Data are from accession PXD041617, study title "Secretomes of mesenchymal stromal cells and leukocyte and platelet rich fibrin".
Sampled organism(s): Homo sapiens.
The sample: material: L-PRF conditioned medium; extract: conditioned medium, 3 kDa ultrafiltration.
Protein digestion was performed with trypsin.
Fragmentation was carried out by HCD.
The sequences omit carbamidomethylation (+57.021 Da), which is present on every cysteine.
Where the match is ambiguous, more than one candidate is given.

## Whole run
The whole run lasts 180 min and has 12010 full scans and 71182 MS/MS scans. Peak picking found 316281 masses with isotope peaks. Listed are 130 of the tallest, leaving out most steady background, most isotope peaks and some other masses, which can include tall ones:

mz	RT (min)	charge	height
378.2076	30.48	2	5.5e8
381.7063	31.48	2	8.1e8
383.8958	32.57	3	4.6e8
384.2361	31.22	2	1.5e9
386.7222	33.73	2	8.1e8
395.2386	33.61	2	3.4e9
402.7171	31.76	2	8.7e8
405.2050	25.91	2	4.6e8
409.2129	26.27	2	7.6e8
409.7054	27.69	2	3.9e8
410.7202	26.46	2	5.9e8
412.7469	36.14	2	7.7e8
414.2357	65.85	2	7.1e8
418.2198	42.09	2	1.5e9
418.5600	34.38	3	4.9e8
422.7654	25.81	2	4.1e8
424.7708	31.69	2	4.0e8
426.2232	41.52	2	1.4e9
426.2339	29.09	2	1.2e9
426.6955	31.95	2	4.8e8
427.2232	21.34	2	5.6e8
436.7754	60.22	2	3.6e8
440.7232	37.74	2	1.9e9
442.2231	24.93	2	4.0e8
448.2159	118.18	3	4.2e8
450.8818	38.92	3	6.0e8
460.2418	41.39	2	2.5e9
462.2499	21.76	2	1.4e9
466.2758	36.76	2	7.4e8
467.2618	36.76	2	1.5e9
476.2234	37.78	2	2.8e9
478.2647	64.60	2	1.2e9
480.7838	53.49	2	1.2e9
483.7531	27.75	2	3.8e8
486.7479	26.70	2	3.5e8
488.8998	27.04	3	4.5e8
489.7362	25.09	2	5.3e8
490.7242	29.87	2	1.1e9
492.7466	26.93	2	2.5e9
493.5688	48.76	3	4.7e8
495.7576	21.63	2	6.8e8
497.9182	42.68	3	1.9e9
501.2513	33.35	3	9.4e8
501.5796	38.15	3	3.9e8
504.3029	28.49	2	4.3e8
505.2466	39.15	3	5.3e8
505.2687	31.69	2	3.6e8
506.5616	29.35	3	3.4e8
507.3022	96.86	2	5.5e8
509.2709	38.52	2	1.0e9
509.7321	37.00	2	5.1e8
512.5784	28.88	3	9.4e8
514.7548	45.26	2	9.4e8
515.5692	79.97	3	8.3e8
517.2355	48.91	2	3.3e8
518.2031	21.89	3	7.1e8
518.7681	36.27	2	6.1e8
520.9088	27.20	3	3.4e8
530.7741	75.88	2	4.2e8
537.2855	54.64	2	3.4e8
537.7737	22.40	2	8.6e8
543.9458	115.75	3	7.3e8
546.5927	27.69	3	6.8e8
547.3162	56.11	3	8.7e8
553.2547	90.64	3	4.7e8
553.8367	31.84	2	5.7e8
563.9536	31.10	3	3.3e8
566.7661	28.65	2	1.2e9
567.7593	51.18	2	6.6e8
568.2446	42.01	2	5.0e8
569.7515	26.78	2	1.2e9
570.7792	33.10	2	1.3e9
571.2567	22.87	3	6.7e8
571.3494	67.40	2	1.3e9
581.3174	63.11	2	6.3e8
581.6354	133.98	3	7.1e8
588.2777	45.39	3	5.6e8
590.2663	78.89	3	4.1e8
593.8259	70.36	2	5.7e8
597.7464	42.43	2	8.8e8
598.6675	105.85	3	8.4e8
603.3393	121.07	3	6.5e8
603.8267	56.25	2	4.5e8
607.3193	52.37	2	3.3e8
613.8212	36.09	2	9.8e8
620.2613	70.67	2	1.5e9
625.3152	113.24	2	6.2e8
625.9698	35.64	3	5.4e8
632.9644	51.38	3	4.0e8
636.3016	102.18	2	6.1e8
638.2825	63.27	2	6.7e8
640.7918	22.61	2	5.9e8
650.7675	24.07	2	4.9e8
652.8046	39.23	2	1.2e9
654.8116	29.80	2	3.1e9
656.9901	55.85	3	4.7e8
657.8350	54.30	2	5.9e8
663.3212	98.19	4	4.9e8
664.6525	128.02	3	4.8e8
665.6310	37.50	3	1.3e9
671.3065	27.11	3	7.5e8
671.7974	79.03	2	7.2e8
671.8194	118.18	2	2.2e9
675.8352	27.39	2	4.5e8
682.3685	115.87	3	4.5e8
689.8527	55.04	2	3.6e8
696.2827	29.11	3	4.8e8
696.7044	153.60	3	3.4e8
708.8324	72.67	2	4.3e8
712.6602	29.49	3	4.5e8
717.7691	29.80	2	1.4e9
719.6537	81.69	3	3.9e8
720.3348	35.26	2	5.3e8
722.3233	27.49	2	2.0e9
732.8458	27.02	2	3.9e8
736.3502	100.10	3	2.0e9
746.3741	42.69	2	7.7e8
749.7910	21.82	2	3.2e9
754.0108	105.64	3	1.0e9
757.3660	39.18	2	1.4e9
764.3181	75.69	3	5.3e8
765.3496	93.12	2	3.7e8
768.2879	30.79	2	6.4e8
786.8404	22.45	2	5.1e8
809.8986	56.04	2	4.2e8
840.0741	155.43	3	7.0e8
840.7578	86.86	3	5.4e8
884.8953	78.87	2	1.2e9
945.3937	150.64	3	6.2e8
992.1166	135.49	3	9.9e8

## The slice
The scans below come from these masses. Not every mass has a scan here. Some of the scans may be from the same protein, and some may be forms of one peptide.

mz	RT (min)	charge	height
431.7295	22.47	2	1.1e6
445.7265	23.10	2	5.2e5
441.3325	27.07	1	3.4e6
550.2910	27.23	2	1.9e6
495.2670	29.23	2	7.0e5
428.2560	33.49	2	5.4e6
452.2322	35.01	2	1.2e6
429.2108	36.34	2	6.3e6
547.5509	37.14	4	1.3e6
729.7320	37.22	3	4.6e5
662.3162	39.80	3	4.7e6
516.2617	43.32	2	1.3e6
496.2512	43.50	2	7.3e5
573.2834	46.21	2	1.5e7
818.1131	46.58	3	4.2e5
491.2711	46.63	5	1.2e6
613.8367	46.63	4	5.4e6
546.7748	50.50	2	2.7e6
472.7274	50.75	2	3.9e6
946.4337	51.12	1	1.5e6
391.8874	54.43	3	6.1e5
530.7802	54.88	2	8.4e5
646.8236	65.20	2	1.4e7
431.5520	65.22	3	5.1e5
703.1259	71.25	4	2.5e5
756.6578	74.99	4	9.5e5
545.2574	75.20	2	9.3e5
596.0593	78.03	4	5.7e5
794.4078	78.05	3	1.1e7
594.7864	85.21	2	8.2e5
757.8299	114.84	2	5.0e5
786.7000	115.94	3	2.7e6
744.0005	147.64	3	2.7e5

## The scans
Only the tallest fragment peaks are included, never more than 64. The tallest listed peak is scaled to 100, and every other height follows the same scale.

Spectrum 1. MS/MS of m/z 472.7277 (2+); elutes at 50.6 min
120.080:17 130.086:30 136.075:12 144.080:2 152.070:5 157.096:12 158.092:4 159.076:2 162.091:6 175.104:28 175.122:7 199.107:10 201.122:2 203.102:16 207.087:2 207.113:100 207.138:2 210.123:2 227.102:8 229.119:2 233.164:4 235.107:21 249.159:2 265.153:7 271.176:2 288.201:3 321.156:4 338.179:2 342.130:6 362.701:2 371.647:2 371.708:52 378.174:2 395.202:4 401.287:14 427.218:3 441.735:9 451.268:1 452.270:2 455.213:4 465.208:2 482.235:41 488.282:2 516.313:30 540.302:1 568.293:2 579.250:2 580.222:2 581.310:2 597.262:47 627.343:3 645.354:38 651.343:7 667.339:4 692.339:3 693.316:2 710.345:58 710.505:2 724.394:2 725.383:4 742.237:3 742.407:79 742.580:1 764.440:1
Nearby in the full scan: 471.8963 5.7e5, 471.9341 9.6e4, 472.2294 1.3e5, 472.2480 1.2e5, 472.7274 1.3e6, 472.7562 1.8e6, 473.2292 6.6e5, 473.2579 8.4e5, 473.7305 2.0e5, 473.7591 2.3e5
Fragment assignments: 338.179 y2 | 395.202 y3 | 482.235 y4 | 597.262 y5 | 710.345 y6 | 235.107 b2 | 158.092 y1-NH3 | 321.156 y2-NH3 | 378.174 y3-NH3 | 465.208 y4-NH3 | 579.250 y5-H2O | 692.339 y6-H2O | 693.316 y6-NH3 | 207.113 a2 | 201.122 internal LD-CO | 229.119 internal LD | 120.080 immonium F | 136.075 immonium Y
Peptide matches: {"SFLDSGYR": "firm, 99%"}
Source protein: Vinculin (VCL, P18206)

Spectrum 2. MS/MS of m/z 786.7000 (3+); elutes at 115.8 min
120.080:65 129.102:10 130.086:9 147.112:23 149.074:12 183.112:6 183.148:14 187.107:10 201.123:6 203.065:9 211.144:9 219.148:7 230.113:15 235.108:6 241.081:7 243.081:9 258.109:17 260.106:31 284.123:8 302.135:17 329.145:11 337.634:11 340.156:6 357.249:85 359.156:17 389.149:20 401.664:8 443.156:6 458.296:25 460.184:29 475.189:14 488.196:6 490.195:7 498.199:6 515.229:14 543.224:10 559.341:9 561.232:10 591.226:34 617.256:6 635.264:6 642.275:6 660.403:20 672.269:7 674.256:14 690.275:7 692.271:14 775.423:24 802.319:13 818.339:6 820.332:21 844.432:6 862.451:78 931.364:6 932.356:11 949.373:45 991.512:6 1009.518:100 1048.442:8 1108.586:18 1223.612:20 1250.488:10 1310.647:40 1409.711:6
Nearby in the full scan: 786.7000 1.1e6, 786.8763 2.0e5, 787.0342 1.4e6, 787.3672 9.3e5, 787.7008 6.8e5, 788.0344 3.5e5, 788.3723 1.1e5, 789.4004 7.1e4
Fragment assignments: 147.112 y1 | 357.249 y3 | 458.296 y4 | 559.341 y5 | 775.423 y7 | 862.451 y8 | 1009.518 y9 | 1108.586 y10 | 1223.612 y11 | 1310.647 y12 | 1409.711 y13 | 260.106 b2 | 389.149 b3 | 460.184 b4 | 591.226 b5 | 692.271 b6 | 820.332 b7 | 949.373 b8 | 1048.442 b9 | 129.102 y1-H2O | 130.086 y1-NH3 | 844.432 y8-H2O | 991.512 y9-H2O | 243.081 b2-NH3 | 443.156 b4-NH3 | 674.256 b6-H2O | 802.319 b7-H2O | 931.364 b8-H2O | 183.148 internal PI-CO | 187.107 internal VS | 203.065 internal SD | 211.144 internal PI | 230.113 internal TQ | 235.108 internal FS | 258.109 internal QE | 284.123 internal VSD-H2O | 302.135 internal VSD | 329.145 internal QEA | 359.156 internal TQE | 490.195 internal MTQE | 120.080 immonium F
Peptide matches: {"MQEAMTQEVSDVFSDTTTPIK": "firm, 99%"}
Source protein: Vinculin (VCL, P18206)

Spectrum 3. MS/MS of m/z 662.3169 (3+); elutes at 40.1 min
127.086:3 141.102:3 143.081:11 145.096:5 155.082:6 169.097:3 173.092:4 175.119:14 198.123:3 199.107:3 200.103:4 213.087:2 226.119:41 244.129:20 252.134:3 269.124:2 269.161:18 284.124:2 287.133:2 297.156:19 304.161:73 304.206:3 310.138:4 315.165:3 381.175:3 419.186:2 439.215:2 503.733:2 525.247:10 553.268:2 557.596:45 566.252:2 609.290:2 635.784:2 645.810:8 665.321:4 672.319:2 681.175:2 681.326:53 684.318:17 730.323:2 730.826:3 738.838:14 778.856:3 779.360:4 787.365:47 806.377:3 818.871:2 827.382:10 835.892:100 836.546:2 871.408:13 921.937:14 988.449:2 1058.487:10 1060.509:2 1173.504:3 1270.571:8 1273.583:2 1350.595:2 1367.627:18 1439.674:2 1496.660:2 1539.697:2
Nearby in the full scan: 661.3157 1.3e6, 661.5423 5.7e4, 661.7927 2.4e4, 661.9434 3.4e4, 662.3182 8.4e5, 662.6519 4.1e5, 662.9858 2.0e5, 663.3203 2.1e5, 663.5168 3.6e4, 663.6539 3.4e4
Fragment assignments: 175.119 y1 | 304.161 y2 | 419.186 y3 | 566.252 y4 | 665.321 y5 | 645.810 y10++ | 681.326 y11++ | 738.838 y12++ | 787.365 y13++ | 835.892 y14++ | 871.408 y15++ | 921.937 y16++ | 143.081 b2 | 244.129 b3 | 315.165 b4 | 287.133 y2-NH3 | 1273.583 y10-NH3 | 672.319 y11-H2O++ | 730.323 y12-NH3++ | 778.856 y13-NH3++ | 827.382 y14-NH3++ | 226.119 b3-H2O | 297.156 b4-H2O | 141.102 internal AP-CO | 145.096 internal AT-CO | 155.082 internal AT-H2O | 169.097 internal AP | 173.092 internal AT | 213.087 internal PD | 284.124 internal PDA | 310.138 internal PPD | 381.175 internal APPD | 730.826 y12-NH3++ M+1 | 779.360 y13-NH3++ M+1
Peptide matches: {"AATAPPDAPNREEVFDER": "firm, 99%"}
Source protein: Vinculin (VCL, P18206)

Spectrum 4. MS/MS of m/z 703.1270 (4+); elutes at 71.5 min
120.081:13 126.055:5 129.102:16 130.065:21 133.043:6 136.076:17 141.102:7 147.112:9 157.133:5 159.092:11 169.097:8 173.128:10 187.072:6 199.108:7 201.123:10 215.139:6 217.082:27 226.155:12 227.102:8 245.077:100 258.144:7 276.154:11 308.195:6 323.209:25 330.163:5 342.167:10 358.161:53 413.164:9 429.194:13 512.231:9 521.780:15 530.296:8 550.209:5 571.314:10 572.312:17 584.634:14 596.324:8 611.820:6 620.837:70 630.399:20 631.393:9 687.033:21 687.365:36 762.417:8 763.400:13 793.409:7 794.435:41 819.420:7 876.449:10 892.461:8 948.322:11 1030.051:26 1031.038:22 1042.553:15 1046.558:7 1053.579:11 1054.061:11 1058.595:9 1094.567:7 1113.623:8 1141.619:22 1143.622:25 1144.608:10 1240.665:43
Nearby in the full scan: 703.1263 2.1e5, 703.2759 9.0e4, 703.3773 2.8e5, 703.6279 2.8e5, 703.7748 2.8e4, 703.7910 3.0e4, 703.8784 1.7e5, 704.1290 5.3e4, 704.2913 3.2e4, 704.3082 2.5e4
Fragment assignments: 147.112 y1 | 276.154 y2 | 793.409 y7 | 1046.558 y9 | 1143.622 y10 | 572.312 y10++ | 1240.665 y11 | 620.837 y11++ | 763.400 y14++ | 876.449 y16++ | 584.634 y16+++ | 1030.051 y19++ | 687.033 y19+++ | 794.435 y22+++ | 245.077 b2 | 358.161 b3 | 429.194 b4 | 1058.595 b10 | 129.102 y1-H2O | 258.144 y2-H2O | 819.420 y15-NH3++ | 217.082 a2 | 330.163 a3 | 141.102 internal AP-CO | 169.097 internal AP | 187.072 internal EG | 199.108 internal PE-CO | 226.155 internal PK | 227.102 internal PE | 308.195 internal PPL | 323.209 internal PPK | 413.164 internal PEGE | 512.231 internal PEGEV | 630.399 internal PPKPPL | 687.365 y19+++ M+1
Peptide matches: {"DELAPPKPPLPEGEVPPPRPPPPEEK": "good, 90%"}
Source protein: Vinculin (VCL, P18206)

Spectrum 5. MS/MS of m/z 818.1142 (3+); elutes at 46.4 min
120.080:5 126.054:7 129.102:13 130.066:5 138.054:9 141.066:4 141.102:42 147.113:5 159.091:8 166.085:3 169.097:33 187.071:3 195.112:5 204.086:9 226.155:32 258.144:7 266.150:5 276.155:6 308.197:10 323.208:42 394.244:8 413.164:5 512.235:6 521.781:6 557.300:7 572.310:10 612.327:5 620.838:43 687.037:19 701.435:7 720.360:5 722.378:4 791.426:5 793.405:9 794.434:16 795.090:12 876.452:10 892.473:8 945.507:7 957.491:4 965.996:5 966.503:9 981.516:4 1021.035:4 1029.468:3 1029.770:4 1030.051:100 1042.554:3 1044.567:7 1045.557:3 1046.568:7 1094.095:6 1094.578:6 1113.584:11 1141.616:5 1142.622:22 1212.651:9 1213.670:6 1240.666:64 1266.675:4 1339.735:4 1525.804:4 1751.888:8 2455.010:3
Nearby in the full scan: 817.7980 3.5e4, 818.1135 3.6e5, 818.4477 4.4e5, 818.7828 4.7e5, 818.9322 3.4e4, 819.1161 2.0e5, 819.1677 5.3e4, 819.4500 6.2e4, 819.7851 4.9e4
Against scan 4, this peptide measures about 357.16 Da lighter. Shared peaks include scan 4's y7, y9, y10++, y11, y11++, y16++, y19++ and y22+++. Shifted by that mass: scan 4's b10 to 701.435 (b7 here).
Fragment assignments: 147.113 y1 | 276.155 y2 | 793.405 y7 | 1046.568 y9 | 572.310 y10++ | 1240.666 y11 | 620.838 y11++ | 1339.735 y12 | 1525.804 y14 | 1751.888 y16 | 876.452 y16++ | 981.516 y18++ | 1030.051 y19++ | 1094.095 y20++ | 1142.622 y21++ | 794.434 y22+++ | 169.097 b2 | 266.150 b3 | 394.244 b4 | 701.435 b7 | 1113.584 b11 | 557.300 b11++ | 1212.651 b12 | 129.102 y1-H2O | 258.144 y2-H2O | 130.066 y2-NH3++ | 612.327 y11-NH3++ | 1021.035 y19-H2O++ | 141.102 a2 | 187.071 internal EG | 195.112 internal PP | 226.155 internal PK | 308.197 internal PPL | 323.208 internal PPK | 413.164 internal PEGE | 512.235 internal PEGEV
Peptide matches: {"APPKPPLPEGEVPPPRPPPPEEK": "firm, 99%"}
Source protein: Vinculin (VCL, P18206)

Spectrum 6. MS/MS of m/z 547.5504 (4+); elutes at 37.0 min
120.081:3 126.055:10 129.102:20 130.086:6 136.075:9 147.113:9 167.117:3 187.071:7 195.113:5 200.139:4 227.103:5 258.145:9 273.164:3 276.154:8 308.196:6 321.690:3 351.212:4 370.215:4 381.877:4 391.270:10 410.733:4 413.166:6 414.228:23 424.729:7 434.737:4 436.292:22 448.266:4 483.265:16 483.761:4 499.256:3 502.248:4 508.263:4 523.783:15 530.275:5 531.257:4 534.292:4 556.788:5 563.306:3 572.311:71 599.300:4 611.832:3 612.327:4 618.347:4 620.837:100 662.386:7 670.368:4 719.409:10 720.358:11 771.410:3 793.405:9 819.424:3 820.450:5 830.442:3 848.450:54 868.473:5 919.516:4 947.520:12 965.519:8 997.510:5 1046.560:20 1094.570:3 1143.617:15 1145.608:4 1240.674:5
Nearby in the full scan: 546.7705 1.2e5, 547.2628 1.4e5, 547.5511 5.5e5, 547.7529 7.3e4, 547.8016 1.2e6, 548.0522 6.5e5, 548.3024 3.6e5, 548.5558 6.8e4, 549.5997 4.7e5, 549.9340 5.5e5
Relative to scan 5, this peptide measures about 265.15 Da lighter. The peaks in common include that scan's y1, y2, y7, y9, y10++, y11 and y11++. Moved by the same mass, divided by the ion's charge: scan 5's b7 to 436.292 (b4 here), b11 to 848.450 (b8 here), b11++ to 424.729 (b8++ here), b12 to 947.520 (b9 here).
Fragment assignments: 147.113 y1 | 276.154 y2 | 502.248 y4 | 599.300 y5 | 793.405 y7 | 1046.560 y9 | 523.783 y9++ | 1143.617 y10 | 572.311 y10++ | 381.877 y10+++ | 1240.674 y11 | 620.837 y11++ | 414.228 y11+++ | 670.368 y12++ | 436.292 b4 | 662.386 b6 | 719.409 b7 | 848.450 b8 | 424.729 b8++ | 947.520 b9 | 129.102 y1-H2O | 130.086 y1-NH3 | 258.145 y2-H2O | 563.306 y10-H2O++ | 611.832 y11-H2O++ | 612.327 y11-NH3++ | 830.442 b8-H2O | 820.450 a8 | 167.117 internal PP-CO | 187.071 internal EG | 195.113 internal PP | 227.103 internal PE | 308.196 internal PPL | 351.212 internal PPR | 413.166 internal PEGE | 448.266 internal PPPR | 534.292 internal PPLPE
Peptide matches: {"KPPLPEGEVPPPRPPPPEEK": "firm, 99%"}
Source protein: Vinculin (VCL, P18206)

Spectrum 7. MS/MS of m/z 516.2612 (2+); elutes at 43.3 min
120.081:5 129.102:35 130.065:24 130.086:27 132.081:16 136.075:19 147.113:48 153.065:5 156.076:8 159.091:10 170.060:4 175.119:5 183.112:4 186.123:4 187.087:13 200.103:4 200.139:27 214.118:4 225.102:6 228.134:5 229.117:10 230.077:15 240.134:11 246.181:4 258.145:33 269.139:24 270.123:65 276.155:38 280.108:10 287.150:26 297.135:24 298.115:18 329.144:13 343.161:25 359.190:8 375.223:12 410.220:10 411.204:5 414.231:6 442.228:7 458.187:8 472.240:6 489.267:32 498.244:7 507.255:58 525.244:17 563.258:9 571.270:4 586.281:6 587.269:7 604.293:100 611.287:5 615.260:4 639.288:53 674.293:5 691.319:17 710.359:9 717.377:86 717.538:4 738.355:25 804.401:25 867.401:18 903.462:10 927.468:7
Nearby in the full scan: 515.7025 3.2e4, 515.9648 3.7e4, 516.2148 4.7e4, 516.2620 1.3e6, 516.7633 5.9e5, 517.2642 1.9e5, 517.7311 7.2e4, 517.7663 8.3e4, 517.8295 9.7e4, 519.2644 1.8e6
Fragment assignments: 147.113 y1 | 276.155 y2 | 375.223 y3 | 489.267 y4 | 604.293 y5 | 717.377 y6 | 359.190 y6++ | 903.462 y7 | 129.102 y1-H2O | 130.086 y1-NH3 | 258.145 y2-H2O | 472.240 y4-NH3 | 586.281 y5-H2O | 587.269 y5-NH3 | 297.135 b2-H2O | 298.115 b2-NH3 | 410.220 b3-H2O | 411.204 b3-NH3 | 525.244 b4-H2O | 639.288 b5-H2O | 738.355 b6-H2O | 867.401 b7-H2O | 287.150 a2 | 507.255 precursor-H2O++ | 186.123 internal NV-CO | 214.118 internal NV | 229.117 internal ID | 230.077 internal DN | 329.144 internal DNV | 343.161 internal IDN | 442.228 internal IDNV | 458.187 internal DNVE | 159.091 immonium W
Peptide matches: {"QWIDNVEK": "firm, 99%"}
Source protein: Vinculin (VCL, P18206)

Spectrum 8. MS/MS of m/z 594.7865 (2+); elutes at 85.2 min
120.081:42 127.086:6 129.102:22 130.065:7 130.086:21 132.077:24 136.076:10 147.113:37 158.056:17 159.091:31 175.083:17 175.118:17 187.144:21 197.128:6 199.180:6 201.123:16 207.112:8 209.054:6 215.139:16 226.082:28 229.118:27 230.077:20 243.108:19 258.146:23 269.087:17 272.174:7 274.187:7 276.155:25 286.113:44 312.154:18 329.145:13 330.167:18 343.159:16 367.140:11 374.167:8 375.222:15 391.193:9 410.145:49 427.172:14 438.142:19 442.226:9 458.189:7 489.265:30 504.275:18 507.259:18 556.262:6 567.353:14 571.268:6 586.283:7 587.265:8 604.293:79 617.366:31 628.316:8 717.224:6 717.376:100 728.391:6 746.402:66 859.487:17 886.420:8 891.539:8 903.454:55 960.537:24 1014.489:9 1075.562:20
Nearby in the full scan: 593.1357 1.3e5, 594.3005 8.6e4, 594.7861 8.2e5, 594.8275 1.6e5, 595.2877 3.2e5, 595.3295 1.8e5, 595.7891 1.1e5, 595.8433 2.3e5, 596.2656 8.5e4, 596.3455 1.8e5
Relative to scan 7, this peptide measures about 157.05 Da heavier. Shared peaks include that scan's y1, y2, y3, y4, y5, y6 and y7.
Fragment assignments: 147.113 y1 | 276.155 y2 | 375.222 y3 | 489.265 y4 | 604.293 y5 | 717.376 y6 | 903.454 y7 | 158.056 b1 | 286.113 b2 | 129.102 y1-H2O | 130.086 y1-NH3 | 258.146 y2-H2O | 587.265 y5-NH3 | 886.420 y7-NH3 | 1014.489 y8-NH3 | 507.259 y8-H2O++ | 269.087 b2-NH3 | 201.123 internal ID-CO | 229.118 internal ID | 230.077 internal DN | 329.145 internal DNV | 343.159 internal IDN | 442.226 internal IDNV | 458.189 internal DNVE | 159.091 immonium W
Peptide matches: {"(+43.01)-NQWIDNVEK": "good, 90%"}
Source protein: Vinculin (VCL, P18206)

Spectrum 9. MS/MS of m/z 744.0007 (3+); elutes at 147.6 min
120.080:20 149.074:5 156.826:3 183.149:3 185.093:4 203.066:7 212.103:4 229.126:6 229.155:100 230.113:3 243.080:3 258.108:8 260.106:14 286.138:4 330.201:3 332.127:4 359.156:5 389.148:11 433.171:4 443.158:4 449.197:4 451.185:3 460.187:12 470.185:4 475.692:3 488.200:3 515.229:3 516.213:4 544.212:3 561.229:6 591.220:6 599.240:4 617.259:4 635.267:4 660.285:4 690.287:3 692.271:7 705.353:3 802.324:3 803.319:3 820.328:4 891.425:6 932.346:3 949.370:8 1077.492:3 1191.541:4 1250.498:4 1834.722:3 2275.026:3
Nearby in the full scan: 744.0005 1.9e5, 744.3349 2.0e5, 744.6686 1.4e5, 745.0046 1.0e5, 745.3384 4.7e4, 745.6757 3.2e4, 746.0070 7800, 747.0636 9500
Relative to scan 2, the neutral mass is about 128.10 Da lighter. Shared peaks include scan 2's b2, b3, b4, b5, b6, b7 and b8. Shifted by that mass: that scan's y3 to 229.155 (y2 here), y4 to 330.201 (y3 here).
Fragment assignments: 229.155 y2 | 330.201 y3 | 260.106 b2 | 389.148 b3 | 460.187 b4 | 591.220 b5 | 692.271 b6 | 820.328 b7 | 949.370 b8 | 1250.498 b11 | 243.080 b2-NH3 | 443.158 b4-NH3 | 802.324 b7-H2O | 932.346 b8-NH3 | 203.066 internal SD | 212.103 internal TQ-H2O | 230.113 internal TQ | 258.108 internal QE | 332.127 internal EAM | 359.156 internal TQE | 433.171 internal EAMT | 120.080 immonium F
Peptide matches: {"MQEAMTQEVSDVFSDTTTPI": "firm, 99%"}
Source protein: Vinculin (VCL, P18206)

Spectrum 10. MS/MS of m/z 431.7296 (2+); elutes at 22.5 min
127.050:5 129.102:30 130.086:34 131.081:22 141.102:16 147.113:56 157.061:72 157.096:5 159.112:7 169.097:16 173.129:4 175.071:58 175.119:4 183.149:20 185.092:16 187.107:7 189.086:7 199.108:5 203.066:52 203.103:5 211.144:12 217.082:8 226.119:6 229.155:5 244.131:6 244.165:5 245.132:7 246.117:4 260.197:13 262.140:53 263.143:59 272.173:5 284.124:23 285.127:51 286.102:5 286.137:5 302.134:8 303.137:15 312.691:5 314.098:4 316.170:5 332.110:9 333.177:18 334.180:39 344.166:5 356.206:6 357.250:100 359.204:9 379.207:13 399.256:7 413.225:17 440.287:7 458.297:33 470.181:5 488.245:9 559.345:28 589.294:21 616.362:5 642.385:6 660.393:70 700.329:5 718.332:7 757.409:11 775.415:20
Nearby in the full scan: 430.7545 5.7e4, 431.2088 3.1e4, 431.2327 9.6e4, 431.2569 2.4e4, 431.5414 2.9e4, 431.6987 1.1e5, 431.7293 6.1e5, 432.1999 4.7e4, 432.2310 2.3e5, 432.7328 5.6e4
Against scan 2, this peptide measures about 1495.63 Da lighter. Recurring here: that scan's y1, y3, y4, y5 and y7.
Fragment assignments: 147.113 y1 | 260.197 y2 | 357.250 y3 | 458.297 y4 | 559.345 y5 | 660.393 y6 | 775.415 y7 | 203.066 b2 | 129.102 y1-H2O | 130.086 y1-NH3 | 440.287 y4-H2O | 642.385 y6-H2O | 757.409 y7-H2O | 379.207 y7-H2O++ | 286.102 b3-H2O | 175.071 a2 | 183.149 internal PI-CO | 185.092 internal TT-H2O | 189.086 internal DT-CO | 199.108 internal TP | 203.103 internal TT | 211.144 internal PI | 217.082 internal DT
Peptide matches: {"SDTTTPIK": "firm, 99%"}
Source protein: Vinculin (VCL, P18206)

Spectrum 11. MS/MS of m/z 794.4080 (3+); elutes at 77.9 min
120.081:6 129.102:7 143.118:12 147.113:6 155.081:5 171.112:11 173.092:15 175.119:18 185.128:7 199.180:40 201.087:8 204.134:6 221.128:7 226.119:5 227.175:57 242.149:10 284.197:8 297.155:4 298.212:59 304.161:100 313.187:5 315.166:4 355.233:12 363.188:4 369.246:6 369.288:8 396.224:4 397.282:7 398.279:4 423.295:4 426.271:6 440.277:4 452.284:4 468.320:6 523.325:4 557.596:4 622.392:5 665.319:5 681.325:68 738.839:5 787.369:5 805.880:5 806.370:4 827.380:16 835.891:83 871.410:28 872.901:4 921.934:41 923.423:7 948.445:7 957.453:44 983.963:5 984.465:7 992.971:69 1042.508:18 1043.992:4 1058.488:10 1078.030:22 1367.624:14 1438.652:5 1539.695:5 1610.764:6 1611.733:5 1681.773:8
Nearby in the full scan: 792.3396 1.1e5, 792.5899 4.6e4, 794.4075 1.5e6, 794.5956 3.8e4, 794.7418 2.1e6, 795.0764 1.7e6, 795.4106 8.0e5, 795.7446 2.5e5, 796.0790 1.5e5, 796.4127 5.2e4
Compared with scan 3, the neutral mass is about 396.27 Da heavier. The peaks in common include that scan's y2, y5, y11++, y12++, y13++, y14++, y15++ and y16++.
Fragment assignments: 175.119 y1 | 304.161 y2 | 665.319 y5 | 681.325 y11++ | 738.839 y12++ | 787.369 y13++ | 835.891 y14++ | 871.410 y15++ | 921.934 y16++ | 957.453 y17++ | 992.971 y18++ | 1042.508 y19++ | 1078.030 y20++ | 227.175 b2 | 298.212 b3 | 397.282 b4 | 468.320 b5 | 827.380 y14-NH3++ | 948.445 y17-H2O++ | 983.963 y18-H2O++ | 984.465 y18-NH3++ | 622.392 b7-H2O | 199.180 a2 | 369.288 a4 | 143.118 internal AV-CO | 155.081 internal AT-H2O | 171.112 internal AV | 173.092 internal AT | 185.128 internal LA | 242.149 internal AVA | 284.197 internal LAV | 313.187 internal AVAA | 315.166 internal AATA | 355.233 internal LAVA | 120.081 immonium F
Peptide matches: {"LLAVAATAPPDAPNREEVFDER": "firm, 99%"}
Source protein: Vinculin (VCL, P18206)

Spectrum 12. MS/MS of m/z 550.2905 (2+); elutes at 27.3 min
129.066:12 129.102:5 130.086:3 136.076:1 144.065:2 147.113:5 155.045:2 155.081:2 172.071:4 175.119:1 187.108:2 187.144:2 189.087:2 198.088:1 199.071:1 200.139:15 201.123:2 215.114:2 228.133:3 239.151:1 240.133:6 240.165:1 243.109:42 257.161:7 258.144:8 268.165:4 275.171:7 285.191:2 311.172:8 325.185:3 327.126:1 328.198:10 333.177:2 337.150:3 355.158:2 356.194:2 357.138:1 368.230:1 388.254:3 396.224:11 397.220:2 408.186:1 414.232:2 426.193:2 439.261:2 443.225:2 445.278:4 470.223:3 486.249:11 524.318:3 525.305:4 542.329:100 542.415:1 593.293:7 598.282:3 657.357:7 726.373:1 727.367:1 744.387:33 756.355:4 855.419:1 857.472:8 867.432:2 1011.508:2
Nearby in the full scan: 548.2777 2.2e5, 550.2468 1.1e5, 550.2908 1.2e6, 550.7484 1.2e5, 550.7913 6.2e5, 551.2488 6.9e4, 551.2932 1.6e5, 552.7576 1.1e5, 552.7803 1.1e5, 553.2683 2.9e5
Fragment assignments: 147.113 y1 | 275.171 y2 | 388.254 y3 | 445.278 y4 | 542.329 y5 | 657.357 y6 | 744.387 y7 | 857.472 y8 | 129.066 b2 | 243.109 b3 | 356.194 b4 | 443.225 b5 | 129.102 y1-H2O | 130.086 y1-NH3 | 257.161 y2-H2O | 258.144 y2-NH3 | 525.305 y5-NH3 | 726.373 y7-H2O | 727.367 y7-NH3 | 1011.508 y10-NH3 | 426.193 b5-NH3 | 215.114 a3 | 328.198 a4 | 155.081 internal PG | 172.071 internal GN | 200.139 internal NI-CO | 201.123 internal IS | 228.133 internal NI | 268.165 internal PGL | 357.138 internal SDPG | 396.224 internal PGLQ
Peptide matches: {"AGNISDPGLQK": "firm, 99%"}
Source protein: Vinculin (VCL, P18206)

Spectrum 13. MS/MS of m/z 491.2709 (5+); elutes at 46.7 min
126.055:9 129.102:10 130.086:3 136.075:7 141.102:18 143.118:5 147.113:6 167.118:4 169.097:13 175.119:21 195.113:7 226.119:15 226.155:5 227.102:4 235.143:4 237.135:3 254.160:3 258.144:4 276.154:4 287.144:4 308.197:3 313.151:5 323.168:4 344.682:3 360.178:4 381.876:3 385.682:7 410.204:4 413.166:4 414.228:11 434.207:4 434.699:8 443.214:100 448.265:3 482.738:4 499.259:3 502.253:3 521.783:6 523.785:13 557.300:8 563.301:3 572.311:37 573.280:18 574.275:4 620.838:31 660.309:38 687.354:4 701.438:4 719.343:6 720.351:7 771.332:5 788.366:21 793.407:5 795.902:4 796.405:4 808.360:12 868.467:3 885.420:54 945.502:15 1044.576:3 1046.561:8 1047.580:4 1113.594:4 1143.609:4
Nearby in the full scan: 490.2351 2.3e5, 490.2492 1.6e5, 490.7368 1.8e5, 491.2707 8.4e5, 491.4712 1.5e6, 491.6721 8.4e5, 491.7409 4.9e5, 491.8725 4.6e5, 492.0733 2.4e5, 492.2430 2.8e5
Same neutral mass as scan 5, at another charge and at about the same time. The peaks in common include that scan's b11, b11++, y1, y2, y7, y9, y10++ and y11++.
Fragment assignments: 147.113 y1 | 276.154 y2 | 502.253 y4 | 793.407 y7 | 1046.561 y9 | 523.785 y9++ | 1143.609 y10 | 572.311 y10++ | 381.876 y10+++ | 620.838 y11++ | 414.228 y11+++ | 169.097 b2 | 701.438 b7 | 1113.594 b11 | 557.300 b11++ | 129.102 y1-H2O | 130.086 y1-NH3 | 258.144 y2-H2O | 563.301 y10-H2O++ | 141.102 a2 | 308.197 internal PPL | 413.166 internal PEGE | 448.265 internal PPPR
Peptide matches: {"APPKPPLPEGEVPPPRPPPPEEK": "good, 90%"}
Source protein: Vinculin (VCL, P18206)

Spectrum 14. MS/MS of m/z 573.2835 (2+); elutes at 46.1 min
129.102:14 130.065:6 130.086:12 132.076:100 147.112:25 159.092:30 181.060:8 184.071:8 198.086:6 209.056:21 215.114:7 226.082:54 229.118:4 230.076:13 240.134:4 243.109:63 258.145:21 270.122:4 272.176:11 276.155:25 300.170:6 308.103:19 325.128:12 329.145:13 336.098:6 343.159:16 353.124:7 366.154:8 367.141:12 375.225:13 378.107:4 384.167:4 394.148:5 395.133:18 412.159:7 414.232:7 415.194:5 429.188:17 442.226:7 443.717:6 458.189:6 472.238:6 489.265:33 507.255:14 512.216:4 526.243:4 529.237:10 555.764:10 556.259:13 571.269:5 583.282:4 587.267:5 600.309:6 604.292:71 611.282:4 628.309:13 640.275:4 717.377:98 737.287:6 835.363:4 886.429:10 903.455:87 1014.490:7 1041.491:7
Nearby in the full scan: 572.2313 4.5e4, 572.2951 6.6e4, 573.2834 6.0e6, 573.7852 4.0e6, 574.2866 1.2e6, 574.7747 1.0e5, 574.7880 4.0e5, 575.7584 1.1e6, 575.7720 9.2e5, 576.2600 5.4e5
Against scan 8, this peptide measures about 43.01 Da lighter. Recurring here: scan 8's y1, y2, y3, y4, y5, y6 and y7. Moved by the same mass: that scan's b2 to 243.109.
Fragment assignments: 147.112 y1 | 276.155 y2 | 375.225 y3 | 489.265 y4 | 604.292 y5 | 717.377 y6 | 903.455 y7 | 243.109 b2 | 429.188 b3 | 129.102 y1-H2O | 130.086 y1-NH3 | 258.145 y2-H2O | 472.238 y4-NH3 | 587.267 y5-NH3 | 886.429 y7-NH3 | 443.717 y7-NH3++ | 1014.490 y8-NH3 | 507.255 y8-H2O++ | 226.082 b2-NH3 | 412.159 b3-NH3 | 640.275 b5-NH3 | 215.114 a2 | 229.118 internal ID | 230.076 internal DN | 272.176 internal WI-CO | 300.170 internal WI | 329.145 internal DNV | 343.159 internal IDN | 415.194 internal WID | 442.226 internal IDNV | 458.189 internal DNVE | 529.237 internal WIDN | 159.092 immonium W
Peptide matches: {"NQWIDNVEK": "firm, 99%"}
Source protein: Vinculin (VCL, P18206)

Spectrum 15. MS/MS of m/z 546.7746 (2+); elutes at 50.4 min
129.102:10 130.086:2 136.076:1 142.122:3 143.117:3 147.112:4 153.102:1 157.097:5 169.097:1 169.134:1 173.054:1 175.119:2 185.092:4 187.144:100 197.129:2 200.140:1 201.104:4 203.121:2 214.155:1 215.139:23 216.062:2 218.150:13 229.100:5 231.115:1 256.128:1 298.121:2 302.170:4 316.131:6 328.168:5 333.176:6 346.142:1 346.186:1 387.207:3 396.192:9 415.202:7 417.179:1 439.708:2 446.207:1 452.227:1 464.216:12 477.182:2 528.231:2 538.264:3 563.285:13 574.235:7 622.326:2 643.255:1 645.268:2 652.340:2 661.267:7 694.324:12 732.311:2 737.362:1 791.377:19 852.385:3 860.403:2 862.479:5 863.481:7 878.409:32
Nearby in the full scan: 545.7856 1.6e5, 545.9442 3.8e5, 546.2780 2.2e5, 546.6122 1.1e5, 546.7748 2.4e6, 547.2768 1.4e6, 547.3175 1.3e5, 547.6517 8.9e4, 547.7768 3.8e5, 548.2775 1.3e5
Fragment assignments: 147.112 y1 | 218.150 y2 | 333.176 y3 | 464.216 y4 | 563.285 y5 | 694.324 y6 | 791.377 y7 | 396.192 y7++ | 878.409 y8 | 439.708 y8++ | 215.139 b2 | 302.170 b3 | 129.102 y1-H2O | 130.086 y1-NH3 | 200.140 y2-H2O | 446.207 y4-H2O | 860.403 y8-H2O | 197.129 b2-H2O | 187.144 a2 | 538.264 precursor-NH3++ | 157.097 internal SP-CO | 185.092 internal SP | 201.104 internal PM-CO | 203.121 internal MV-CO | 229.100 internal PM | 231.115 internal MV | 298.121 internal SPM-H2O | 316.131 internal SPM | 328.168 internal PMV | 346.142 internal VMD | 415.202 internal SPMV | 417.179 internal VMDA | 477.182 internal MVMD | 574.235 internal PMVMD | 645.268 internal PMVMDA
Peptide matches: {"TISPMVMDAK": "firm, 99%"}
Source protein: Vinculin (VCL, P18206)

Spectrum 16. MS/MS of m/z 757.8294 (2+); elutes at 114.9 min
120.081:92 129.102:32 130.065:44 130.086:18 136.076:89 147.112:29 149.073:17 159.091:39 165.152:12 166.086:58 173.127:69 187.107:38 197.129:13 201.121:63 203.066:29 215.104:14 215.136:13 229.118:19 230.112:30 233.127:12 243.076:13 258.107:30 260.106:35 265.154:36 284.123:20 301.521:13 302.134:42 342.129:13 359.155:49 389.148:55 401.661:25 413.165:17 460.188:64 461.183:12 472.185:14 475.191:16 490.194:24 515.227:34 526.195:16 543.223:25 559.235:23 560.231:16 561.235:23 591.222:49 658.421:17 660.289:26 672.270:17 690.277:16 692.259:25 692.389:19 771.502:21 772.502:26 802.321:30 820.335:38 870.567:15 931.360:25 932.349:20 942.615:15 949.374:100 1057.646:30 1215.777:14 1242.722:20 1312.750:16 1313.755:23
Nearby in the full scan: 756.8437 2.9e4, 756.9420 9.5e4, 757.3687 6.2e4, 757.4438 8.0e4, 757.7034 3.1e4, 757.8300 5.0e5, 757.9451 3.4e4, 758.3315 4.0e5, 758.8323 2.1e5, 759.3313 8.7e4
Compared with scan 9, the neutral mass is about 715.34 Da lighter. Shared peaks include that scan's b2, b3, b4, b5, b7 and b8.
Fragment assignments: 166.086 y1 | 265.154 y2 | 260.106 b2 | 389.148 b3 | 460.188 b4 | 591.222 b5 | 820.335 b7 | 949.374 b8 | 243.076 b2-NH3 | 802.321 b7-H2O | 931.360 b8-H2O | 932.349 b8-NH3 | 284.123 internal VSD-H2O | 302.134 internal VSD | 359.155 internal TQE | 490.194 internal MTQE | 120.081 immonium F
Peptide matches: {"MQEAMTQEVSDVF": "firm, 99%"}
Source protein: Vinculin (VCL, P18206)

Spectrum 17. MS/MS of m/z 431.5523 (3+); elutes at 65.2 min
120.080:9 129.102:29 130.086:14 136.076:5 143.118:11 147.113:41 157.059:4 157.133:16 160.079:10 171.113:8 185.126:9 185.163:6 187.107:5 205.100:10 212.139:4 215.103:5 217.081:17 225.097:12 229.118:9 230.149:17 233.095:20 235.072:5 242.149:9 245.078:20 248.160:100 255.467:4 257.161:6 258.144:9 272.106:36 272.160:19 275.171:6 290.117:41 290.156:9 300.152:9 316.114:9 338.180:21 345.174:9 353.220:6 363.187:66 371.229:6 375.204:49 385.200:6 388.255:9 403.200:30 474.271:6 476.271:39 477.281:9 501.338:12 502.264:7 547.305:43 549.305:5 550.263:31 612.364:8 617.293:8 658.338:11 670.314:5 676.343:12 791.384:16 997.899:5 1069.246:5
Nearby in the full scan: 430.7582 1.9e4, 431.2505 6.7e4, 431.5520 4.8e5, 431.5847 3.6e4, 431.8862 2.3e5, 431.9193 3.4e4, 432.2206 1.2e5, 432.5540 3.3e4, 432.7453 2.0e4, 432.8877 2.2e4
Fragment assignments: 147.113 y1 | 248.160 y2 | 363.187 y3 | 476.271 y4 | 547.305 y5 | 676.343 y6 | 791.384 y7 | 233.095 b2 | 290.117 b3 | 403.200 b4 | 502.264 b5 | 617.293 b6 | 129.102 y1-H2O | 130.086 y1-NH3 | 230.149 y2-H2O | 345.174 y3-H2O | 658.338 y6-H2O | 272.106 b3-H2O | 205.100 a2 | 375.204 a4 | 474.271 a5 | 143.118 internal GL-CO | 157.133 internal AI-CO | 171.113 internal GL | 185.126 internal AI | 187.107 internal VD-CO | 215.103 internal VD | 217.081 internal DT | 229.118 internal ID | 245.078 internal DE | 272.160 internal TGL | 300.152 internal AID | 316.114 internal DEA | 371.229 internal TGLV
Peptide matches: {"MTGLVDEAIDTK": "firm, 99%"}
Source protein: Vinculin (VCL, P18206)

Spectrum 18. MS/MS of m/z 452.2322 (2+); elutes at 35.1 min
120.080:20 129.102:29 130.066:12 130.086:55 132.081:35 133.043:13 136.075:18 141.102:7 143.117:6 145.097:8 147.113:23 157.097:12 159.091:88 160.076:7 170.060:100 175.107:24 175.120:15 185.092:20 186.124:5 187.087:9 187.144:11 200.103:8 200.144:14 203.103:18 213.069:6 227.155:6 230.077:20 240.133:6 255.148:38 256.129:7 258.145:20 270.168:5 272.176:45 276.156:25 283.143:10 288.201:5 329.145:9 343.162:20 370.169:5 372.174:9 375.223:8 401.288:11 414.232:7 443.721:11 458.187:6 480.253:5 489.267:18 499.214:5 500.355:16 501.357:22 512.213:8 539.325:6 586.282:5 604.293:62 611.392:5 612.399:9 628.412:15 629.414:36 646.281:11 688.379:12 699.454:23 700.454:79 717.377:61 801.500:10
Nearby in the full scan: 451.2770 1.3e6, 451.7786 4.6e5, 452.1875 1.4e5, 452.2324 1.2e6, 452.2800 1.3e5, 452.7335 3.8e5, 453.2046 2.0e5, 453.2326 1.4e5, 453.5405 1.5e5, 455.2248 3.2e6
Relative to scan 7, this peptide measures about 128.06 Da lighter. Recurring here: scan 7's y1, y2, y3, y4, y5 and y6.
Fragment assignments: 147.113 y1 | 276.156 y2 | 375.223 y3 | 489.267 y4 | 604.293 y5 | 717.377 y6 | 129.102 y1-H2O | 130.086 y1-NH3 | 258.145 y2-H2O | 586.282 y5-H2O | 512.213 b4-NH3 | 272.176 a2 | 443.721 precursor-NH3++ | 329.145 internal DNV | 343.162 internal IDN | 458.187 internal DNVE | 159.091 immonium W
Peptide matches: {"WIDNVEK": "firm, 99%"}
Source protein: Vinculin (VCL, P18206)

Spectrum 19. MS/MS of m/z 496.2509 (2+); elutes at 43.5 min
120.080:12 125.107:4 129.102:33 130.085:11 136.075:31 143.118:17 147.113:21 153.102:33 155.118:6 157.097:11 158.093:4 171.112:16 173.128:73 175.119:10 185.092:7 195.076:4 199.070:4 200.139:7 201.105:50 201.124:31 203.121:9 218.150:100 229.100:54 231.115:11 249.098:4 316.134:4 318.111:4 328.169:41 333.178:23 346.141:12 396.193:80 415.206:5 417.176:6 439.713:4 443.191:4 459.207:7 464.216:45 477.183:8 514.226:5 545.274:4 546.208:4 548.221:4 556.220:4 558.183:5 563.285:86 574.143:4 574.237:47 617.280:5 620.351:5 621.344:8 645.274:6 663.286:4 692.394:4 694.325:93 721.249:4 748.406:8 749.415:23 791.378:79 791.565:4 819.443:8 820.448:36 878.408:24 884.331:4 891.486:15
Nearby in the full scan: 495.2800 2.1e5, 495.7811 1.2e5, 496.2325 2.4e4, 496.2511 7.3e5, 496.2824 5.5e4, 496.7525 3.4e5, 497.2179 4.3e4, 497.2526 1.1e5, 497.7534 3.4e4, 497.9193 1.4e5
Compared with scan 15, the neutral mass is about 101.05 Da lighter. Shared peaks include scan 15's y3, y4, y5, y6, y7, y7++, y8 and y8++. Shifted by that mass: scan 15's b3 to 201.124 (b2 here).
Fragment assignments: 147.113 y1 | 218.150 y2 | 333.178 y3 | 464.216 y4 | 563.285 y5 | 694.325 y6 | 791.378 y7 | 396.193 y7++ | 878.408 y8 | 439.713 y8++ | 201.124 b2 | 129.102 y1-H2O | 130.085 y1-NH3 | 200.139 y2-H2O | 545.274 y5-H2O | 173.128 a2 | 157.097 internal SP-CO | 185.092 internal SP | 201.105 internal PM-CO | 203.121 internal MV-CO | 229.100 internal PM | 231.115 internal MV | 316.134 internal SPM | 318.111 internal MDA | 328.169 internal PMV | 346.141 internal VMD | 417.176 internal VMDA | 459.207 internal PMVM | 477.183 internal MVMD | 574.237 internal PMVMD | 645.274 internal PMVMDA
Peptide matches: {"ISPMVMDAK": "firm, 99%"}
Source protein: Vinculin (VCL, P18206)

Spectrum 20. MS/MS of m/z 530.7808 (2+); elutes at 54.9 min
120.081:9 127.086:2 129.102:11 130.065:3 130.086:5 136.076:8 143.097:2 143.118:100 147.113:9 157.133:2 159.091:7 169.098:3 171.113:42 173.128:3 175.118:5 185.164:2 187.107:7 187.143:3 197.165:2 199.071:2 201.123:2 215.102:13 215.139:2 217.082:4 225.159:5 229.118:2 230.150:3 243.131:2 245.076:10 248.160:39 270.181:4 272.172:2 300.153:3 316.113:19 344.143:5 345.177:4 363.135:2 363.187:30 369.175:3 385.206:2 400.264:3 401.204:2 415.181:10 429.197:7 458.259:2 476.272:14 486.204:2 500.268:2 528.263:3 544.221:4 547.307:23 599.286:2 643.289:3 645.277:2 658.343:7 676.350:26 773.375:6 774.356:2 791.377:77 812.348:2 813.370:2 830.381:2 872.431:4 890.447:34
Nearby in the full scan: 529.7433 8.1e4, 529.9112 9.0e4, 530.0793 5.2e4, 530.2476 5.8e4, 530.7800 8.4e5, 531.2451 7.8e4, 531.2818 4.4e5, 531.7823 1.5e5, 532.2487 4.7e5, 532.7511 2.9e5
Compared with scan 17, the neutral mass is about 232.09 Da lighter. Recurring here: that scan's y1, y2, y3, y4, y5, y6 and y7. Shifted by that mass: that scan's b4 to 171.113 (b2 here), b5 to 270.181 (b3 here), b6 to 385.206 (b4 here).
Fragment assignments: 147.113 y1 | 248.160 y2 | 363.187 y3 | 476.272 y4 | 547.307 y5 | 676.350 y6 | 791.377 y7 | 890.447 y8 | 171.113 b2 | 270.181 b3 | 385.206 b4 | 129.102 y1-H2O | 130.086 y1-NH3 | 230.150 y2-H2O | 345.177 y3-H2O | 458.259 y4-H2O | 658.343 y6-H2O | 774.356 y7-NH3 | 872.431 y8-H2O | 143.118 a2 | 187.107 internal VD-CO | 199.071 internal DT-H2O | 201.123 internal ID-CO | 215.102 internal VD | 217.082 internal DT | 229.118 internal ID | 245.076 internal DE | 300.153 internal AID | 316.113 internal DEA | 344.143 internal VDE | 401.204 internal AIDT | 415.181 internal VDEA | 429.197 internal DEAI
Peptide matches: {"GLVDEAIDTK": "firm, 99%"}
Source protein: Vinculin (VCL, P18206)

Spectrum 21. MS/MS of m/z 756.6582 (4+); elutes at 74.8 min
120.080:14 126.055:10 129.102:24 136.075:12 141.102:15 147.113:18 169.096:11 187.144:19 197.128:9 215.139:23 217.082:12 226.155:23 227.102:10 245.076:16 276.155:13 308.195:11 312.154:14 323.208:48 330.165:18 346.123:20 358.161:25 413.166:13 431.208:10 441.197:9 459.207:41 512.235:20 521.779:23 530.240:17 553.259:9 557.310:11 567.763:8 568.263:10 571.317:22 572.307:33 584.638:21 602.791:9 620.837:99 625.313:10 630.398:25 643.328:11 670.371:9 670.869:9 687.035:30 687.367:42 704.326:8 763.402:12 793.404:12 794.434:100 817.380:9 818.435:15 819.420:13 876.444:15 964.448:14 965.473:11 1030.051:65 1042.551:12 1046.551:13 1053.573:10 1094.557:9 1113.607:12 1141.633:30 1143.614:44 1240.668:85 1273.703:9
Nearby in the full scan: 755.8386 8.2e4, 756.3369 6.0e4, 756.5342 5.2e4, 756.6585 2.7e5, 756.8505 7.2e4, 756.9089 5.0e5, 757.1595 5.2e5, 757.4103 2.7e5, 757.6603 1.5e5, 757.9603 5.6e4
Relative to scan 4, this peptide measures about 214.12 Da heavier. The peaks in common include scan 4's y11, y11++, y14++, y16++, y16+++, y19++, y19+++ and y22+++. Shifted by that mass: scan 4's b2 to 459.207 (b4 here), b4 to 643.328 (b6 here).
Fragment assignments: 147.113 y1 | 276.155 y2 | 793.404 y7 | 1143.614 y10 | 572.307 y10++ | 1240.668 y11 | 620.837 y11++ | 670.371 y12++ | 763.402 y14++ | 876.444 y16++ | 584.638 y16+++ | 1030.051 y19++ | 687.035 y19+++ | 794.434 y22+++ | 215.139 b2 | 330.165 b3 | 459.207 b4 | 643.328 b6 | 129.102 y1-H2O | 197.128 b2-H2O | 312.154 b3-H2O | 441.197 b4-H2O | 625.313 b6-H2O | 819.420 b8-H2O | 1141.633 b11-H2O | 571.317 b11-H2O++ | 187.144 a2 | 141.102 internal AP-CO | 169.096 internal AP | 217.082 internal TD | 226.155 internal PK | 227.102 internal PE | 245.076 internal DE | 308.195 internal PPL | 323.208 internal PPK | 346.123 internal TDE | 358.161 internal DEL | 413.166 internal PEGE | 512.235 internal PEGEV | 630.398 internal PPKPPL | 670.869 y12++ M+1 | 687.367 y19+++ M+1
Peptide matches: {"LTDELAPPKPPLPEGEVPPPRPPPPEEK": "firm, 99%"}
Source protein: Vinculin (VCL, P18206)

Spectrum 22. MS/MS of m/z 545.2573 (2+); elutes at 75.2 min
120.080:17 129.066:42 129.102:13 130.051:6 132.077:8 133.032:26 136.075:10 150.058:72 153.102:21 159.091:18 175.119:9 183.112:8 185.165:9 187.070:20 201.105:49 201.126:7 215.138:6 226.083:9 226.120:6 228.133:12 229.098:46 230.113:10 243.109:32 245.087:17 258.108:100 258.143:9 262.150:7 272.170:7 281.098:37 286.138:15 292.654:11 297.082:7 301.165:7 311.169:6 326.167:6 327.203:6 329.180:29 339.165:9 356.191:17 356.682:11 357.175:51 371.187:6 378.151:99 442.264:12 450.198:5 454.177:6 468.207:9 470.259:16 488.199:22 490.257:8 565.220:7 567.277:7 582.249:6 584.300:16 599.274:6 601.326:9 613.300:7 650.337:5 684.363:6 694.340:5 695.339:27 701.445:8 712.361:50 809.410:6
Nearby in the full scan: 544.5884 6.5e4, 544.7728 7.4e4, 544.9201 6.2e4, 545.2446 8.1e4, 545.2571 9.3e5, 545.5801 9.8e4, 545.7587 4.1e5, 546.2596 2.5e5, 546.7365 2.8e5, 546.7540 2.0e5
Fragment assignments: 150.058 y1 | 281.098 y2 | 378.151 y3 | 129.066 b2 | 258.108 b3 | 357.175 b4 | 470.259 b5 | 584.300 b6 | 712.361 b7 | 809.410 b8 | 488.199 y4-H2O | 339.165 b4-H2O | 567.277 b6-NH3 | 695.339 b7-NH3 | 230.113 a3 | 329.180 a4 | 442.264 a5 | 684.363 a7 | 187.070 internal GE | 201.105 internal PM-CO | 226.120 internal QP | 228.133 internal IN | 229.098 internal PM | 243.109 internal NQ | 286.138 internal GEV | 327.203 internal VIN | 356.191 internal INQ
Peptide matches: {"AGEVINQPMM": "firm, 99%"}
Source protein: Vinculin (VCL, P18206)

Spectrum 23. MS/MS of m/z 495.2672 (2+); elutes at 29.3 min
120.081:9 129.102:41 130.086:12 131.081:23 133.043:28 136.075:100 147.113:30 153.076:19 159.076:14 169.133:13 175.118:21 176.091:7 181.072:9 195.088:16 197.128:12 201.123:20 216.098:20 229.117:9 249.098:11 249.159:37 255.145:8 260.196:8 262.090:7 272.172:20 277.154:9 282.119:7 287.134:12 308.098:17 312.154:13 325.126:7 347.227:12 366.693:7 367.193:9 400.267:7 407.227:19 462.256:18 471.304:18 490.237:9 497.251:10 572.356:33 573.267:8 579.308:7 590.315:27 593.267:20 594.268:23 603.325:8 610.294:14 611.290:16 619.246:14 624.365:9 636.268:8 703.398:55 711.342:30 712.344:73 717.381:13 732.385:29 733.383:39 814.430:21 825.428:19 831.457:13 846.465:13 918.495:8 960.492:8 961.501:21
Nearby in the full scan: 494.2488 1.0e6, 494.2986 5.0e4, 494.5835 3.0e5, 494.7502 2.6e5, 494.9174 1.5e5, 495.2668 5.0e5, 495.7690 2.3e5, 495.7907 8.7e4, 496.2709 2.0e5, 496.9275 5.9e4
Fragment assignments: 147.113 y1 | 260.196 y2 | 347.227 y3 | 462.256 y4 | 590.315 y5 | 703.398 y6 | 831.457 y7 | 918.495 y8 | 159.076 b2 | 287.134 b3 | 129.102 y1-H2O | 130.086 y1-NH3 | 814.430 y7-NH3 | 407.227 y7-H2O++ | 131.081 a2
Peptide matches: {"ASQLQDSLK": "firm, 99%"}
Source protein: Vinculin (VCL, P18206)

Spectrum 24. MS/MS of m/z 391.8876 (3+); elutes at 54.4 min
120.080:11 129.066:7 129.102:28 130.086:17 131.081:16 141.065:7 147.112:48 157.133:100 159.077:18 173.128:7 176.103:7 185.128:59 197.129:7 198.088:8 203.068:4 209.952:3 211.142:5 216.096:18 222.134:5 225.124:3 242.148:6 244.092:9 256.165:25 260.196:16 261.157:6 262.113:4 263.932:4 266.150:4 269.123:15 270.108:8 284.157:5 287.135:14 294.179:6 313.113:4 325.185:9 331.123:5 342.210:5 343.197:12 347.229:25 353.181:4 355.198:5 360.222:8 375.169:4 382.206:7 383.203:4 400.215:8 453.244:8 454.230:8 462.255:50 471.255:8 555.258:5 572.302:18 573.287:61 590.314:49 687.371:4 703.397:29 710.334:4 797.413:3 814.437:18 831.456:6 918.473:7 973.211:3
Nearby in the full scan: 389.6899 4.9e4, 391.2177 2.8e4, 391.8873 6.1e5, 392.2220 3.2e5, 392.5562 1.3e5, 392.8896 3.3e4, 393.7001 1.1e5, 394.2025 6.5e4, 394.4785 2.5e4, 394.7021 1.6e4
Against scan 23, this peptide measures about 184.12 Da heavier. The peaks in common include that scan's y1, y2, y3, y4, y5, y6 and y7. Moved by the same mass: that scan's b2 to 343.197 (b4 here), b3 to 471.255 (b5 here).
Fragment assignments: 147.112 y1 | 260.196 y2 | 347.229 y3 | 462.255 y4 | 590.314 y5 | 703.397 y6 | 831.456 y7 | 185.128 b2 | 256.165 b3 | 343.197 b4 | 471.255 b5 | 129.102 y1-H2O | 130.086 y1-NH3 | 572.302 y5-H2O | 573.287 y5-NH3 | 814.437 y7-NH3 | 325.185 b4-H2O | 453.244 b5-H2O | 454.230 b5-NH3 | 157.133 a2 | 131.081 internal AS-CO | 141.065 internal AS-H2O | 159.077 internal AS | 198.088 internal SQ-H2O | 203.068 internal DS | 216.096 internal SQ | 242.148 internal QL | 244.092 internal QD | 269.123 internal ASQ-H2O | 287.135 internal ASQ | 313.113 internal QDS-H2O | 331.123 internal QDS | 400.215 internal LASQ
Peptide matches: {"ALASQLQDSLK": "firm, 99%"}
Source protein: Vinculin (VCL, P18206)

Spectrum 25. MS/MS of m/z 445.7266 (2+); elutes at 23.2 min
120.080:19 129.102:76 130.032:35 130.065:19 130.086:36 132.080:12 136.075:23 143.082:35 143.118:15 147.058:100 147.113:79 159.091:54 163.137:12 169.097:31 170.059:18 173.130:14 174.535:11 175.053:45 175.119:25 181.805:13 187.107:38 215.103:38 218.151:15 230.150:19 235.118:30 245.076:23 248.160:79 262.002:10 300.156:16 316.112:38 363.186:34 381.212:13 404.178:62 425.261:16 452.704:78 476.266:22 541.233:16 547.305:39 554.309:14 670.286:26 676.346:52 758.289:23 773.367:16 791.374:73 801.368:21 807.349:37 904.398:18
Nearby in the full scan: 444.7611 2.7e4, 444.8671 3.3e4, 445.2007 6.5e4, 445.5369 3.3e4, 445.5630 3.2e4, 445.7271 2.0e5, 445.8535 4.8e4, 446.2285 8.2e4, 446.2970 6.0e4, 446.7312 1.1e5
Against scan 20, this peptide measures about 170.11 Da lighter. Shared peaks include scan 20's y1, y2, y3, y4, y5, y6 and y7. Moved by the same mass: that scan's b4 to 215.103 (b2 here).
Fragment assignments: 147.113 y1 | 248.160 y2 | 363.186 y3 | 476.266 y4 | 547.305 y5 | 676.346 y6 | 791.374 y7 | 215.103 b2 | 129.102 y1-H2O | 130.086 y1-NH3 | 230.150 y2-H2O | 773.367 y7-H2O | 187.107 a2 | 300.156 internal AID | 316.112 internal DEA
Peptide matches: {"VDEAIDTK": "firm, 99%"}
Source protein: Vinculin (VCL, P18206)

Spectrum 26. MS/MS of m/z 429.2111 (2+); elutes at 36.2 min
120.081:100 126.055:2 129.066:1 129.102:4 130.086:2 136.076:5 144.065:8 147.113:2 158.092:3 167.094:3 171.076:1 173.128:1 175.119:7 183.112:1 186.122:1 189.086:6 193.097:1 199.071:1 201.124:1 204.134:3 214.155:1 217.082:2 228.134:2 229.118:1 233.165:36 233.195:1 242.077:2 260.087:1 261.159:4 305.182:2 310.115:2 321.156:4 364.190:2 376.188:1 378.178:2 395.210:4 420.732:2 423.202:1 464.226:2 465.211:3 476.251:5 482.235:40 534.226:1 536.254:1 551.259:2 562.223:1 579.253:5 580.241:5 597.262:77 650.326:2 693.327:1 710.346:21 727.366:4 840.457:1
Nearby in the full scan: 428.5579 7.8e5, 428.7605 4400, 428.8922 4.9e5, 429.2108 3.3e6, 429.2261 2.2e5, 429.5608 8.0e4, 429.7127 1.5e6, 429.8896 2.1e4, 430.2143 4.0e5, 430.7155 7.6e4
Compared with scan 1, this peptide measures about 87.03 Da lighter. Recurring here: that scan's y4, y5 and y6.
Fragment assignments: 175.119 y1 | 482.235 y4 | 597.262 y5 | 710.346 y6 | 261.159 b2 | 376.188 b3 | 158.092 y1-NH3 | 321.156 y2-NH3 | 378.178 y3-NH3 | 464.226 y4-H2O | 465.211 y4-NH3 | 579.253 y5-H2O | 580.241 y5-NH3 | 233.165 a2 | 201.124 internal LD-CO | 229.118 internal LD | 242.077 internal DSG-H2O | 260.087 internal DSG | 120.081 immonium F | 136.076 immonium Y
Peptide matches: {"FLDSGYR": "firm, 99%"}
Source protein: Vinculin (VCL, P18206)

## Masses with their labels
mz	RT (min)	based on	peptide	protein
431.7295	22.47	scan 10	SDTTTPIK	VCL
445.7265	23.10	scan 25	VDEAIDTK	VCL
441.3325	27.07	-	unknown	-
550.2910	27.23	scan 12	AGNISDPGLQK	VCL
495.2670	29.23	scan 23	ASQLQDSLK	VCL
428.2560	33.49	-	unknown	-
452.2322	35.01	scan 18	WIDNVEK	VCL
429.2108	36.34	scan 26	FLDSGYR	VCL
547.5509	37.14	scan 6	KPPLPEGEVPPPRPPPPEEK	VCL
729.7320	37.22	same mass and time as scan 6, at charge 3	KPPLPEGEVPPPRPPPPEEK	VCL
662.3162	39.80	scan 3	AATAPPDAPNREEVFDER	VCL
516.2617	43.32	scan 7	QWIDNVEK	VCL
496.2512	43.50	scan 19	ISPMVMDAK	VCL
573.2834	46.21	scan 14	NQWIDNVEK	VCL
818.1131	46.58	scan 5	APPKPPLPEGEVPPPRPPPPEEK	VCL
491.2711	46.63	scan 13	APPKPPLPEGEVPPPRPPPPEEK	VCL
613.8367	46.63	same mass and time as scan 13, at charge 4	APPKPPLPEGEVPPPRPPPPEEK	VCL
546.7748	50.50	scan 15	TISPMVMDAK	VCL
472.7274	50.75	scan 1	SFLDSGYR	VCL
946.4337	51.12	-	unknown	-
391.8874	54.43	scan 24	ALASQLQDSLK	VCL
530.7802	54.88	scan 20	GLVDEAIDTK	VCL
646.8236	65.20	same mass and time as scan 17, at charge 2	MTGLVDEAIDTK	VCL
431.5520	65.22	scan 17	MTGLVDEAIDTK	VCL
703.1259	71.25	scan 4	DELAPPKPPLPEGEVPPPRPPPPEEK	VCL
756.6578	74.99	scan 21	LTDELAPPKPPLPEGEVPPPRPPPPEEK	VCL
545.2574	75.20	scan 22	AGEVINQPMM	VCL
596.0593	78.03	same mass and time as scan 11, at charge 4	LLAVAATAPPDAPNREEVFDER	VCL
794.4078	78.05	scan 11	LLAVAATAPPDAPNREEVFDER	VCL
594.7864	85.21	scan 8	(+43.01)-NQWIDNVEK	VCL
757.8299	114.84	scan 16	MQEAMTQEVSDVF	VCL
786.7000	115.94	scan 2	MQEAMTQEVSDVFSDTTTPIK	VCL
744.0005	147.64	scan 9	MQEAMTQEVSDVFSDTTTPI	VCL

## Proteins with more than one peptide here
- Scans 1, 2, 3, 4, 5, 6, 7, 8, 9, 10, 11, 12, 13, 14, 15, 16, 17, 18, 19, 20, 21, 22, 23, 24, 25 and 26: 24 peptides of Vinculin (VCL, P18206). These scans cover residues 571-581, 587-629, 700-720, 793-802, 805-823, 854-881 and 890-899 of its 1134 residues.